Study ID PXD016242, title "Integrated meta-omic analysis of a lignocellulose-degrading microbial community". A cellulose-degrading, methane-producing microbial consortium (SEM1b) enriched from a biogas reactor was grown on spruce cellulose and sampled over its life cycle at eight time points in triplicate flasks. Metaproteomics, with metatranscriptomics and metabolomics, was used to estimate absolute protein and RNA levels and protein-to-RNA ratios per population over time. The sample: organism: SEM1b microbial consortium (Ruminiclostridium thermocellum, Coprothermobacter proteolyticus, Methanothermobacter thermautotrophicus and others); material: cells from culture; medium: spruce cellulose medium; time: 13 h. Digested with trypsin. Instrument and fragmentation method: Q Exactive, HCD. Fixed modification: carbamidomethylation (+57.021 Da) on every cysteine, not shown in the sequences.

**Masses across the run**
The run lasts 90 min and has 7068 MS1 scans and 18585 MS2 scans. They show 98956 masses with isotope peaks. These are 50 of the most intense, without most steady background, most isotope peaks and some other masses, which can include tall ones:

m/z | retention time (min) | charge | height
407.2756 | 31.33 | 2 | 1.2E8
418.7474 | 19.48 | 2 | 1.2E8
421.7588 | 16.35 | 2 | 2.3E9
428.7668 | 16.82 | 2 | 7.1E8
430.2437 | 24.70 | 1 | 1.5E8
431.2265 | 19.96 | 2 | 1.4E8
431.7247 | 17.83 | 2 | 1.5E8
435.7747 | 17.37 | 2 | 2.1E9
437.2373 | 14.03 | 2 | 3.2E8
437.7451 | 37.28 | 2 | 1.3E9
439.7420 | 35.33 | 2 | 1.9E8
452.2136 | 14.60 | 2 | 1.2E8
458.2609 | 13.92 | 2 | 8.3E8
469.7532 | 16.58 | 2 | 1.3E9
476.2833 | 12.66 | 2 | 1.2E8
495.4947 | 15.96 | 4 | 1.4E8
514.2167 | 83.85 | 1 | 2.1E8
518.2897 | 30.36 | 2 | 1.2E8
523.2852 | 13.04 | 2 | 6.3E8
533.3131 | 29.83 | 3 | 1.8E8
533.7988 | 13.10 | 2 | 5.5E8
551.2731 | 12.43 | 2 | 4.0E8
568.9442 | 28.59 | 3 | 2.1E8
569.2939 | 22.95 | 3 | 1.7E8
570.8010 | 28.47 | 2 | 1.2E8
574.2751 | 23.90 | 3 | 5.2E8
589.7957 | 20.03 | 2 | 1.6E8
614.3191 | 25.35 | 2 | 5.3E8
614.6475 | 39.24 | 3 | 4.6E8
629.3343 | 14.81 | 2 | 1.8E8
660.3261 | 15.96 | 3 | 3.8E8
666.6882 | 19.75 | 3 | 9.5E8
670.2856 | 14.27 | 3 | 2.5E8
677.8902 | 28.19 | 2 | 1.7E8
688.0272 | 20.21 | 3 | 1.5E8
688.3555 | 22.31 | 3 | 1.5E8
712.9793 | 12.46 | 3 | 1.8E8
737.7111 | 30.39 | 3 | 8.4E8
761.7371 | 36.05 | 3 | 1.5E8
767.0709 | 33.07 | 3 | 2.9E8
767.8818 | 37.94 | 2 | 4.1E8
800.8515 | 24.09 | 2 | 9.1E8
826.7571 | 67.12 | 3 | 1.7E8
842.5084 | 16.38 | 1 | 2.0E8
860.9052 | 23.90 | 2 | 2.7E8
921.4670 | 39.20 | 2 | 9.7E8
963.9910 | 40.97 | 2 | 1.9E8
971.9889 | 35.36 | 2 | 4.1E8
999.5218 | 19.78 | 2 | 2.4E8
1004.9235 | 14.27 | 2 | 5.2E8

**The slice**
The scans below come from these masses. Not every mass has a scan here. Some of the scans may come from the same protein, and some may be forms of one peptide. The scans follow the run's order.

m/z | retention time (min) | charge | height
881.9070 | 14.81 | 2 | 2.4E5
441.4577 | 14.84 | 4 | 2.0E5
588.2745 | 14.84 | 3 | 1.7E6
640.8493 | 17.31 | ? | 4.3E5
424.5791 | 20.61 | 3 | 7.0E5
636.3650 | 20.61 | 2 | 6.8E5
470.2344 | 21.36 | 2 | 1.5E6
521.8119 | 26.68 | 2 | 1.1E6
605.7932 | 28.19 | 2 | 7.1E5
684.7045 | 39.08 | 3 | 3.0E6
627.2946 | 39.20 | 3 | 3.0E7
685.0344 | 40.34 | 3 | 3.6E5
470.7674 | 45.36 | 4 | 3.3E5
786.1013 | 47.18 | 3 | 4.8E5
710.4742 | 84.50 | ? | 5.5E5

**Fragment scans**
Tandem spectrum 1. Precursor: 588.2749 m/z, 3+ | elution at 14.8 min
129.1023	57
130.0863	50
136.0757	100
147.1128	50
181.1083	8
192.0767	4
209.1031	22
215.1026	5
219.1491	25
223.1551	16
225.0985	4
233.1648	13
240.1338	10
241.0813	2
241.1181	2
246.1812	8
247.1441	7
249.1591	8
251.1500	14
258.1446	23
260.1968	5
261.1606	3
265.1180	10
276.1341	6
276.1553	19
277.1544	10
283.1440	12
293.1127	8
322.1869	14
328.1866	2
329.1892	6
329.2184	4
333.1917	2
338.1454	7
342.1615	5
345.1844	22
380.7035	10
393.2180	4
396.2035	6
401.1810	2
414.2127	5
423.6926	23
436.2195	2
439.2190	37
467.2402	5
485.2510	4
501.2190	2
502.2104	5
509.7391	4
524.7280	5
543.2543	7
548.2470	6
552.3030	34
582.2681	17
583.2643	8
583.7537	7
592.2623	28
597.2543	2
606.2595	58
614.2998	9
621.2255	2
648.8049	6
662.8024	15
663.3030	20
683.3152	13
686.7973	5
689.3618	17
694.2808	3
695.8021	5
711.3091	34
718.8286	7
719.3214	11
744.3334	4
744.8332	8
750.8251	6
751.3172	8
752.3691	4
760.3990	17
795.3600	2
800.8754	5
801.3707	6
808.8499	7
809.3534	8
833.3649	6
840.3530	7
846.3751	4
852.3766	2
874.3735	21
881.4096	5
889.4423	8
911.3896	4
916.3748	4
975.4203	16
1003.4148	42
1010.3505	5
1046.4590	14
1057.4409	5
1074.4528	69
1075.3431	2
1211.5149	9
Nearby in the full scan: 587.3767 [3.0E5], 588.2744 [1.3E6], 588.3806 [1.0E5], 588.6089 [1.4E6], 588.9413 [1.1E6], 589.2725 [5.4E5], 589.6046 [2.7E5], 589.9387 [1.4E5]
First choice: YFRDEYEAHIYEK
Posterior probability: 99%
Alternatives: none in contention
Fragment matches: 129.1023: y1-H2O, 130.0863: y1-NH3, 136.0757: Y immonium, 147.1128: y1, 181.1083: internal AH-CO, 209.1031: internal AH, 223.1551: internal HI-CO, 249.1591: internal IY-CO, 251.1500: internal HI, 258.1446: y2-H2O, 265.1180: internal EY-CO, 276.1553: y2, 277.1544: internal IY, 283.1440: a2, 293.1127: internal EY, 322.1869: internal AHI, 338.1454: internal EAH, 345.1844: y5²⁺, 380.7035: y6²⁺, 401.1810: internal RDE, 414.2127: internal HIY, 436.2195: y7-H2O²⁺, 439.2190: y3, 467.2402: b3, 485.2510: internal AHIY, 502.2104: b7²⁺, 543.2543: internal HIYE, 548.2470: internal FRDE, 552.3030: y4, 582.2681: b4, 597.2543: b9-H2O²⁺, 606.2595: b9²⁺, 662.8024: b10²⁺, 663.3030: b10²⁺ 13C, 683.3152: a5, 689.3618: y5, 694.2808: b5-NH3, 711.3091: b5, 744.3334: b11²⁺, 760.3990: y6, 808.8499: b12²⁺, 809.3534: b12²⁺ 13C, 846.3751: a6, 874.3735: b6, 889.4423: y7, 975.4203: a7, 1003.4148: b7, 1046.4590: a8, 1074.4528: b8, 1211.5149: b9

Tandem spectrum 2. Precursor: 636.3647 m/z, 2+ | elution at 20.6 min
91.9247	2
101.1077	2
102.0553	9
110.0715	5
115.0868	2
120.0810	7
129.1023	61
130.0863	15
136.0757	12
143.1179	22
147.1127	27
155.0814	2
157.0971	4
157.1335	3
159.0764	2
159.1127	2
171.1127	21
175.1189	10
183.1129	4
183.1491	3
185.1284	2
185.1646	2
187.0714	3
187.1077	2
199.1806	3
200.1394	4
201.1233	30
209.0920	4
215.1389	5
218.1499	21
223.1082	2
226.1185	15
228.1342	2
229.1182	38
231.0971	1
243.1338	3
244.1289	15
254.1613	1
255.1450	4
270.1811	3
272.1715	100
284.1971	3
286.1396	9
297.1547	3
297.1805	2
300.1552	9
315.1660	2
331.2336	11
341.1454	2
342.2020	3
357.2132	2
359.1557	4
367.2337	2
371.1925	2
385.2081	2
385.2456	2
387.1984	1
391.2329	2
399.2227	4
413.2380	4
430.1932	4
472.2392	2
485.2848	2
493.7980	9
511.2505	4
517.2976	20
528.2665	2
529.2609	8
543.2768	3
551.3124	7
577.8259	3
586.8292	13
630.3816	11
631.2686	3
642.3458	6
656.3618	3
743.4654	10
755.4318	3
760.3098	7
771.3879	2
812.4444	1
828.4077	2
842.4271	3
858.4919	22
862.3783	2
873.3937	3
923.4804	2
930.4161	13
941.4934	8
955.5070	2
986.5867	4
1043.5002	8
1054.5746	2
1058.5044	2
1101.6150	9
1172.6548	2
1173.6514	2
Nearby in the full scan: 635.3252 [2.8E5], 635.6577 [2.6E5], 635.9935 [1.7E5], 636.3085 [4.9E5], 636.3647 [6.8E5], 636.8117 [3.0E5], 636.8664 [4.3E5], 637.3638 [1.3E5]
First choice: EAEKALADIIAK
Posterior probability: 85%
Alternatives: none in contention
Fragment matches: 101.1077: K immonium, 102.0553: a1, 129.1023: y1-H2O, 130.0863: y1-NH3, 147.1127: y1, 200.1394: y2-H2O, 201.1233: y2-NH3, 218.1499: y2, 300.1552: internal LAD, 331.2336: y3, 371.1925: internal ALAD, 413.2380: internal LADI, 511.2505: b5-H2O, 529.2609: b5, 630.3816: y6, 642.3458: b6, 743.4654: y7, 828.4077: b8, 923.4804: b9-H2O, 941.4934: b9, 1054.5746: b10
Likely interfering peptide: VELGLEEDDPR, charge 2, m/z 636.31; its peaks: 175.1189: y1, 229.1182: b2, 272.1715: y2, 342.2020: b3, 387.1984: y3, 399.2227: b4, 631.2686: y5, 760.3098: y6, 873.3937: y7, 930.4161: y8, 1043.5002: y9

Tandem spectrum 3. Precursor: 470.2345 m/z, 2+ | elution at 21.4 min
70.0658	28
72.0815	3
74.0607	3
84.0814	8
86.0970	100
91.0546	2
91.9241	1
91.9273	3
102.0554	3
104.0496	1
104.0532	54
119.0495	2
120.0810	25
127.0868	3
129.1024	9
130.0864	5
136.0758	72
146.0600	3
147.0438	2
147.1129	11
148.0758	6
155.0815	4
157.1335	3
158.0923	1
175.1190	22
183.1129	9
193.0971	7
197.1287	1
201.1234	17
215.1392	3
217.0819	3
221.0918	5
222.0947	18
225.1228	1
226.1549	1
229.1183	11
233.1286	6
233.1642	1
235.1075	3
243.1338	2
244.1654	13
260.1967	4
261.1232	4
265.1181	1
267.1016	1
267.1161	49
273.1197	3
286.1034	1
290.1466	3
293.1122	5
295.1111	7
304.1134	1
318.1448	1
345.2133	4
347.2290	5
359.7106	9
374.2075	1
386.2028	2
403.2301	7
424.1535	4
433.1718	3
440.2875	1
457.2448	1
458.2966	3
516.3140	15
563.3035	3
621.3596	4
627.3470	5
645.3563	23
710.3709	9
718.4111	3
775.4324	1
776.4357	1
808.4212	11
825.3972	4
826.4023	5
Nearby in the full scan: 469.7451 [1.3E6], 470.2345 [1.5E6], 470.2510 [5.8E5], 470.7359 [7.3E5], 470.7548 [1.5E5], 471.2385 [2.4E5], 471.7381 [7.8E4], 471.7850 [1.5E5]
First choice: MYEILDR
Posterior probability: 99%
Alternatives: none in contention
Fragment matches: 86.0970: L/I immonium, 102.0554: E immonium, 104.0532: M immonium, 136.0758: Y immonium, 158.0923: y1-NH3, 175.1190: y1, 201.1234: internal LD-CO, 215.1392: internal EI-CO, 225.1228: internal EI-H2O, 229.1183: internal LD, 243.1338: internal EI, 265.1181: internal YE-CO, 267.1161: a2, 273.1197: y2-NH3, 290.1466: y2, 293.1122: internal YE, 295.1111: b2, 386.2028: y3-NH3, 403.2301: y3, 424.1535: b3, 516.3140: y4, 627.3470: y5-H2O, 645.3563: y5, 808.4212: y6
Likely interfering peptide: YGPYLTPK, charge 2, m/z 469.75; its peaks: 147.1129: y1, 221.0918: b2, 244.1654: y2, 318.1448: b3, 345.2133: y3, 458.2966: y4, 621.3596: y5, 718.4111: y6, 775.4324: y7

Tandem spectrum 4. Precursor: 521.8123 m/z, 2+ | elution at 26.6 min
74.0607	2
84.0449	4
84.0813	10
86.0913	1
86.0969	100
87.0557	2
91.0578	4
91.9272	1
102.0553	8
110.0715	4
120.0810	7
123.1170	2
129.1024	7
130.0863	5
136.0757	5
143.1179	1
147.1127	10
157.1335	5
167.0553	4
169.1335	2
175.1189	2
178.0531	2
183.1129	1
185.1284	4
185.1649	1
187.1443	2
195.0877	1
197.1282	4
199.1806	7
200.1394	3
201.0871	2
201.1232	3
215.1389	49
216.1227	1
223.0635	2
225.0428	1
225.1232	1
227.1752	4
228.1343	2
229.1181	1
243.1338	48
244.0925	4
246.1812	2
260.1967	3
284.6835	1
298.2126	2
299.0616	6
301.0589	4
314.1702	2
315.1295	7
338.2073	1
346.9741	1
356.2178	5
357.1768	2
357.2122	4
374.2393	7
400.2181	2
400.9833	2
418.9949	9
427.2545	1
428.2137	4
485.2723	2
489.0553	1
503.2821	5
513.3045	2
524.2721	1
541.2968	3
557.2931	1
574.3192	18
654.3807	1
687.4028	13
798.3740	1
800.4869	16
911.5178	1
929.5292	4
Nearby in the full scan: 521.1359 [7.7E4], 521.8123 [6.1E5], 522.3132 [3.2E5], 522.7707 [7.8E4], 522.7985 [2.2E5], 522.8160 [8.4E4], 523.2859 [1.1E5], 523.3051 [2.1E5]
First choice: LELLAENIK
Posterior probability: 99%
Alternatives: none in contention
Fragment matches: 84.0449: E-H2O immonium, 84.0813: K-NH3 immonium, 86.0969: L/I immonium, 87.0557: N immonium, 102.0553: E immonium, 129.1024: y1-H2O, 130.0863: y1-NH3, 147.1127: y1, 157.1335: internal LA-CO, 185.1284: internal LA, 199.1806: internal LL-CO, 200.1394: internal NI-CO, 201.0871: internal AE, 215.1389: a2, 225.1232: b2-H2O, 227.1752: internal LL, 228.1343: internal NI, 243.1338: b2, 244.0925: internal EN, 260.1967: y2, 298.2126: internal LLA, 314.1702: internal LAE, 315.1295: internal AEN, 338.2073: b3-H2O, 356.2178: b3, 357.1768: internal ENI, 357.2122: y3-NH3, 374.2393: y3, 427.2545: internal ELLA, 428.2137: internal LAEN, 485.2723: y4-H2O, 503.2821: y4, 557.2931: y5-NH3, 574.3192: y5, 687.4028: y6, 800.4869: y7, 911.5178: y8-H2O, 929.5292: y8

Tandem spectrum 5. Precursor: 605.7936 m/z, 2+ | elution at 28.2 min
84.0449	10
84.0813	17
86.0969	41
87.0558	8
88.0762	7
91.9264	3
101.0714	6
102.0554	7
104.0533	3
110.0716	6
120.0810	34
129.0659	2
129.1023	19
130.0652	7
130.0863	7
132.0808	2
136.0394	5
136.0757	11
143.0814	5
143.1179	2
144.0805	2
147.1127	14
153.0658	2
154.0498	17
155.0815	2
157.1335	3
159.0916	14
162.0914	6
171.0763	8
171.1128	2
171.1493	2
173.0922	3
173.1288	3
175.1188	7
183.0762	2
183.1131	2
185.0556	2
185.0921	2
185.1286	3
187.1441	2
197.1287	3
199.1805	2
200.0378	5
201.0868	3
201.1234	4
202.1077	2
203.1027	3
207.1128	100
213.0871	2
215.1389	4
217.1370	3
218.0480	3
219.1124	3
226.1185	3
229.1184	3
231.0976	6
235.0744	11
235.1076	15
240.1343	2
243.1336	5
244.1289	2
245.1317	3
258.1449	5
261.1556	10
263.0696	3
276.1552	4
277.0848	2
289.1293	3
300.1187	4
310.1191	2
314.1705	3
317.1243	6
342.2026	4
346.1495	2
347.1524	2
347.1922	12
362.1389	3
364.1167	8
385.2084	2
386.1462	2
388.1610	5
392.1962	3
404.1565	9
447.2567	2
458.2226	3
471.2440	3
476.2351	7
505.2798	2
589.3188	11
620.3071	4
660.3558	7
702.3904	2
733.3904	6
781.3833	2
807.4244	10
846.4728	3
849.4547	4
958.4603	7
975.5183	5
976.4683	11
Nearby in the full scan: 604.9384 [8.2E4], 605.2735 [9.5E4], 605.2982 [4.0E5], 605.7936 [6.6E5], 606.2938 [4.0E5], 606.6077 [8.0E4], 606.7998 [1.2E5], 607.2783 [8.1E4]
First choice: SM(+15.99)EIIDLMNK selected as M+1
Posterior probability: 90%
Alternatives: none in contention
Fragment matches: 84.0449: E-H2O immonium, 84.0813: K-NH3 immonium, 86.0969: L/I immonium, 87.0558: N immonium, 102.0554: E immonium, 104.0533: M immonium, 129.1023: y1-H2O, 130.0863: y1-NH3, 147.1127: y1, 171.0763: b2-CH4SO, 235.0744: b2, 244.1289: y2-NH3, 261.1556: y2, 300.1187: b3-CH4SO, 364.1167: b3, 392.1962: y3, 505.2798: y4, 620.3071: y5, 733.3904: y6, 846.4728: y7, 975.5183: y8

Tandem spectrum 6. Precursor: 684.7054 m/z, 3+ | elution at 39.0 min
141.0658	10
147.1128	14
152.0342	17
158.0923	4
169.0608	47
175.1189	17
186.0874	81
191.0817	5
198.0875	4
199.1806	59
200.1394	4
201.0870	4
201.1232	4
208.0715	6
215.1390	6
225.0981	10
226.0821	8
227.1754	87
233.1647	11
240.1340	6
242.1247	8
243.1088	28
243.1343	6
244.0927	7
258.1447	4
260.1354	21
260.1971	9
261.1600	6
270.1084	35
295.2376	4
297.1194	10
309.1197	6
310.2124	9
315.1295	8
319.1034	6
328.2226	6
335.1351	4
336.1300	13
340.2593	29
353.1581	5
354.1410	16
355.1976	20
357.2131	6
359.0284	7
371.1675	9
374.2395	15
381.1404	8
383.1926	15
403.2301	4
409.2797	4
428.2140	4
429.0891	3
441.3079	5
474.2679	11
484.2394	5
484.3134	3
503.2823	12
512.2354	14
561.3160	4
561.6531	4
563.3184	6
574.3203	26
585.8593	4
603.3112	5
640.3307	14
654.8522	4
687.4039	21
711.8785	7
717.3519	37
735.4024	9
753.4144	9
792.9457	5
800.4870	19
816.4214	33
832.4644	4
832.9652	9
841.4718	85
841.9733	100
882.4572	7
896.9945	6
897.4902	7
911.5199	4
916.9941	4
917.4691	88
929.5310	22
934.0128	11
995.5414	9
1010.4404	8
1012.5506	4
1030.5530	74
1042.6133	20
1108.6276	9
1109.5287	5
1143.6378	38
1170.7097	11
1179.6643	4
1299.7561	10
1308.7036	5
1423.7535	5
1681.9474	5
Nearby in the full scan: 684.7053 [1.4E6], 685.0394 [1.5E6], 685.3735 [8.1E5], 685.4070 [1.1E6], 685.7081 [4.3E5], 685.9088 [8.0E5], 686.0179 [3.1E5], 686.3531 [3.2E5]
Compared with scan 4, this peptide measures about 1009.48 Da heavier. Shared peaks include scan 4's y1, y2, y3, y4, y5, y6, y7 and y8.
First choice: GQGQPGDIEKLELLAENIK
Posterior probability: 99%
Alternatives: none in contention
Fragment matches: 147.1128: y1, 158.0923: a2, 169.0608: b2-NH3, 186.0874: b2, 225.0981: b3-H2O, 226.0821: b3-NH3, 243.1088: b3, 260.1971: y2, 270.1084: internal PGD, 297.1194: internal AEN-H2O, 315.1295: internal AEN, 353.1581: b4-H2O, 354.1410: b4-NH3, 357.2131: y3-NH3, 371.1675: b4, 374.2395: y3, 383.1926: internal PGDI, 428.2140: internal LAEN, 484.3134: internal IEKL, 503.2823: y4, 512.2354: internal PGDIE, 574.3203: y5, 585.8593: y10²⁺, 640.3307: internal PGDIEK, 687.4039: y6, 792.9457: y14²⁺, 800.4870: y7, 832.4644: y15-H2O²⁺, 832.9652: y15-NH3²⁺, 841.4718: y15²⁺, 841.9733: y15²⁺ 13C, 896.9945: y16-NH3²⁺, 897.4902: y16-NH3²⁺ 13C, 911.5199: y8-H2O, 929.5310: y8, 934.0128: y17²⁺, 1042.6133: y9, 1170.7097: y10, 1299.7561: y11, 1681.9474: y15

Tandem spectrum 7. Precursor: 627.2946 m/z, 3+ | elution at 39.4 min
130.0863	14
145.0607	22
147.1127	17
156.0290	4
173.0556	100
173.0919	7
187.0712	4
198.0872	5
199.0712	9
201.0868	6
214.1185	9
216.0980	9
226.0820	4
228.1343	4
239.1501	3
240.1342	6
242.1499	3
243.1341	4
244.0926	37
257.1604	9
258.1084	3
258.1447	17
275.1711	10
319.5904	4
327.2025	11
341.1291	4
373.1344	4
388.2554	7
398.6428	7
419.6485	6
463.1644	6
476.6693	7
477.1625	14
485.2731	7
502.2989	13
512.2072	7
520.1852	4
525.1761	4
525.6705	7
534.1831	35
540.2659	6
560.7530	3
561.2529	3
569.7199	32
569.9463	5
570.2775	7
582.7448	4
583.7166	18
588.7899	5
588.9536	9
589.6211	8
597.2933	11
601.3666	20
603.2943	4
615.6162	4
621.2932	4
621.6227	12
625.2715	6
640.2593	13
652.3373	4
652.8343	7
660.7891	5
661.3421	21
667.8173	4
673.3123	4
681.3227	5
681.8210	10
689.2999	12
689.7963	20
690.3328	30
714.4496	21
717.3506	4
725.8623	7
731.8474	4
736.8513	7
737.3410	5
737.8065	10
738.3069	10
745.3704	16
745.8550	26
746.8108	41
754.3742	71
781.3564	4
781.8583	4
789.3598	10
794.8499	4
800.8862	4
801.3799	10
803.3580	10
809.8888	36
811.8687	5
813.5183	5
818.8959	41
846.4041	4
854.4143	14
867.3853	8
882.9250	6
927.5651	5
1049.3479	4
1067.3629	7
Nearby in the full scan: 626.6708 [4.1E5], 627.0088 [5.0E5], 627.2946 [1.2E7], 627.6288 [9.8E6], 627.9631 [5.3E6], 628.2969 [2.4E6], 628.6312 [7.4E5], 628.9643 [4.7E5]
First choice: unknown

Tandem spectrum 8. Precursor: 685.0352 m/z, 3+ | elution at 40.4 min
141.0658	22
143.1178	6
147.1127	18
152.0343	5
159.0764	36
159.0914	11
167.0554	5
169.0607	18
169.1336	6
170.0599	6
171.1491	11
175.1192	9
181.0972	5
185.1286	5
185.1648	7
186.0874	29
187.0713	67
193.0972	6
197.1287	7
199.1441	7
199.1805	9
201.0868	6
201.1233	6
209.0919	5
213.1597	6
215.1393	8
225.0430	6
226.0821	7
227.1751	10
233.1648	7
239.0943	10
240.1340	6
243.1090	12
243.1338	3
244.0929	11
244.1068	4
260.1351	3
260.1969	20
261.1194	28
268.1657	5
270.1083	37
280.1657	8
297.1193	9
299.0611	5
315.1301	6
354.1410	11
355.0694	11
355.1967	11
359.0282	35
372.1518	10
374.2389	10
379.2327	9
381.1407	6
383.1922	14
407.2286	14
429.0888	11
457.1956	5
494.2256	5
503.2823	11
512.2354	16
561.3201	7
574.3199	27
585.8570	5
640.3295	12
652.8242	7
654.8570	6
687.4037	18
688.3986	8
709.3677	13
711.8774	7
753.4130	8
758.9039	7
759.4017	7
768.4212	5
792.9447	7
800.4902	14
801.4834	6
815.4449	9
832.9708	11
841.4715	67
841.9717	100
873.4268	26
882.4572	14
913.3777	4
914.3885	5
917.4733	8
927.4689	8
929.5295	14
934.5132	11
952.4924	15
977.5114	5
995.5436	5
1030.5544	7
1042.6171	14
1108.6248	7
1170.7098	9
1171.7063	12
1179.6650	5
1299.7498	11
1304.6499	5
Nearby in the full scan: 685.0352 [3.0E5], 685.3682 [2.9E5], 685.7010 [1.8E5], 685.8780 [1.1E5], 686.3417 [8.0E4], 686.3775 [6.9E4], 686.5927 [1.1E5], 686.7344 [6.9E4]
Compared with scan 6, the neutral mass is about 0.99 Da heavier. Shared peaks include scan 6's y7, y8, y9, y10, y10²⁺, y11, y14²⁺ and y15²⁺. Shifted by that mass, divided by the ion's charge: that scan's b4 to 372.1518, y17²⁺ to 934.5132.
First choice: GQGQ(+0.98)PGDIEKLELLAENIK
Posterior probability: 75%
Alternatives: GQ(+0.98)GQPGDIEKLELLAENIK [10%]; GQGQPGDIEKLELLAENIK selected as M+1 [5%]
Fragment matches, assuming the first: 147.1127: y1, 169.0607: b2-NH3, 186.0874: b2, 226.0821: b3-NH3, 243.1090: b3, 260.1969: y2, 270.1083: internal PGD, 315.1301: internal QGQ(+0.98), 354.1410: b4-H2O, 372.1518: b4, 374.2389: y3, 383.1922: internal PGDI, 503.2823: y4, 512.2354: internal PGDIE, 574.3199: y5, 585.8570: y10²⁺, 640.3295: internal PGDIEK, 687.4037: y6, 792.9447: y14²⁺, 800.4902: y7, 841.4715: y15²⁺, 841.9717: y15²⁺ 13C, 929.5295: y8, 934.5132: y17²⁺, 1042.6171: y9, 1170.7098: y10, 1171.7063: y10 13C, 1299.7498: y11

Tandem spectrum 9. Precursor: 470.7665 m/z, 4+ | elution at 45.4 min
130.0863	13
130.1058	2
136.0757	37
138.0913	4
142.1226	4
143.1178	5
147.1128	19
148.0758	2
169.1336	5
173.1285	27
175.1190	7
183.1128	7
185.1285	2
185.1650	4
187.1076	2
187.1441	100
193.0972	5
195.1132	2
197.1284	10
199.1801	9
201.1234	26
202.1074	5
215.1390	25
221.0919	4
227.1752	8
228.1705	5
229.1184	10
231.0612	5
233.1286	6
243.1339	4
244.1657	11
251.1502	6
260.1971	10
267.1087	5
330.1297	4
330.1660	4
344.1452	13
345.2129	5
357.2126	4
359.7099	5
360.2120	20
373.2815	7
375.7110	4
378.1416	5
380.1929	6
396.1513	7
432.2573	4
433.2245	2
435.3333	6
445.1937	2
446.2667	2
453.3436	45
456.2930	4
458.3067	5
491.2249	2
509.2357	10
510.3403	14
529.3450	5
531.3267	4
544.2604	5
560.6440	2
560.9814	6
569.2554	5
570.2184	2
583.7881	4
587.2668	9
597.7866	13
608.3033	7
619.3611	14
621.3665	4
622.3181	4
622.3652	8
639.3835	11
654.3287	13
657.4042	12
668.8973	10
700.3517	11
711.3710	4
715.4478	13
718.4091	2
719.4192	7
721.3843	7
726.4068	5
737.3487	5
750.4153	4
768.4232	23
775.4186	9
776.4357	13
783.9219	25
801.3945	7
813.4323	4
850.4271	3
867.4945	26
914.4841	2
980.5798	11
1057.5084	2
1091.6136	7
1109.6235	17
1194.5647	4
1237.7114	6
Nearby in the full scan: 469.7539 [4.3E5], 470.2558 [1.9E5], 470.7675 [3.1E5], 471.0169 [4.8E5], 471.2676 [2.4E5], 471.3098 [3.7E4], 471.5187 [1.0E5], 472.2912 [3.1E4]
First choice: no confident match

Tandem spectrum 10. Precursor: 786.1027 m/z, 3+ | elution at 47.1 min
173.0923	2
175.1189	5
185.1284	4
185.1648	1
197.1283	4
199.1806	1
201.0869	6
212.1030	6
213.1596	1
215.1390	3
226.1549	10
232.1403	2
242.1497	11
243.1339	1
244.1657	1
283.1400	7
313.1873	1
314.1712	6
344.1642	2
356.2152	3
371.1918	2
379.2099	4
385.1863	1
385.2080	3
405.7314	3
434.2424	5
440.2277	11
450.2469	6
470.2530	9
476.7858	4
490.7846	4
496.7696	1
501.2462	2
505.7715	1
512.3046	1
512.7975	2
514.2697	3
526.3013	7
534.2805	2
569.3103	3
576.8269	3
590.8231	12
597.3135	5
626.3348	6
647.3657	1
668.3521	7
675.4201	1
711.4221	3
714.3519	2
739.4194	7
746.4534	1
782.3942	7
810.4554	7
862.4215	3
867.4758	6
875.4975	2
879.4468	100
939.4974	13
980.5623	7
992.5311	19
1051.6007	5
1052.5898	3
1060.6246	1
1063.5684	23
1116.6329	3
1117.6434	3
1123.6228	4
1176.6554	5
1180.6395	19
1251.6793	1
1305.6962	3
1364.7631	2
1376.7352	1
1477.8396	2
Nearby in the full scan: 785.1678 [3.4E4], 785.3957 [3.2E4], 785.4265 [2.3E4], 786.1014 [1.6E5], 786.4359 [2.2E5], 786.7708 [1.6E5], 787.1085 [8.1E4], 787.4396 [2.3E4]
First choice: AGIPKPM(+15.99)VGIAEIALPNAFAFGR
Posterior probability: 99%
Alternatives: none in contention
Fragment matches: 173.0923: internal AE-CO, 175.1189: y1, 185.1284: internal IA, 201.0869: internal AE, 212.1030: internal PN, 215.1390: internal EI-CO, 226.1549: internal PK, 232.1403: y2, 242.1497: b3, 243.1339: internal EI, 283.1400: internal PNA, 314.1712: internal IAE, 344.1642: internal PM(+15.99)V, 371.1918: internal GIAE, 379.2099: y3, 385.2080: internal AEIA, 405.7314: b8²⁺, 434.2424: b9²⁺, 440.2277: y8²⁺, 450.2469: y4, 490.7846: b10²⁺, 496.7696: y9²⁺, 501.2462: internal PNAFA, 514.2697: internal PM(+15.99)VGI, 526.3013: b11²⁺, 569.3103: internal PKPM(+15.99)V, 590.8231: b12²⁺, 597.3135: y5, 626.3348: internal PKPM(+15.99)VG, 647.3657: b13²⁺, 668.3521: y6, 739.4194: b15²⁺, 746.4534: b8-CH4SO, 782.3942: y7, 810.4554: b8, 862.4215: y8-NH3, 867.4758: b9, 879.4468: y8, 980.5623: b10, 992.5311: y9, 1051.6007: b11, 1063.5684: y10, 1176.6554: y11, 1180.6395: b12, 1305.6962: y12, 1364.7631: b14, 1376.7352: y13, 1477.8396: b15

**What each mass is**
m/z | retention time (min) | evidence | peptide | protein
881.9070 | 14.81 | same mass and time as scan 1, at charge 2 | YFRDEYEAHIYEK | nuoF2
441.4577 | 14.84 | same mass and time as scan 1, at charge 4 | YFRDEYEAHIYEK | nuoF2
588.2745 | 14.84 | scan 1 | YFRDEYEAHIYEK | nuoF2
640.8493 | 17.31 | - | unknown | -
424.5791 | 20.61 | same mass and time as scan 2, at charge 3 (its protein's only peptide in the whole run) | EAEKALADIIAK | Integrase family protein (A3DI78) (rests on one peptide)
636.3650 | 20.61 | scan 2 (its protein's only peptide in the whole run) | EAEKALADIIAK | Integrase family protein (A3DI78) (rests on one peptide)
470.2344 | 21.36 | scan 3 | MYEILDR | nuoF2
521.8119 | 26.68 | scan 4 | LELLAENIK | nuoF2
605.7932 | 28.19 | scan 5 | SM(+15.99)EIIDLMNK selected as M+1 | nuoF2
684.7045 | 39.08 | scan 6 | GQGQPGDIEKLELLAENIK | nuoF2
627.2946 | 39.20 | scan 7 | unknown | -
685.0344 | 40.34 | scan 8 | GQGQ(+0.98)PGDIEKLELLAENIK (modification uncertain) | nuoF2
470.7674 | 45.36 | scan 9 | unknown | -
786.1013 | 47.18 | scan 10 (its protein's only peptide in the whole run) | AGIPKPM(+15.99)VGIAEIALPNAFAFGR | htpX (rests on one peptide)
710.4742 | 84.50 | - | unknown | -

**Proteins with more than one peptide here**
- Scans 1, 3, 4, 5, 6 and 8: 5 peptides of NADH-quinone oxidoreductase subunit F 2 (nuoF2, L7VN90, Thermoclostridium stercorarium). These scans cover residues 20-29, 467-473, 477-495 and 516-528 of its 597 residues.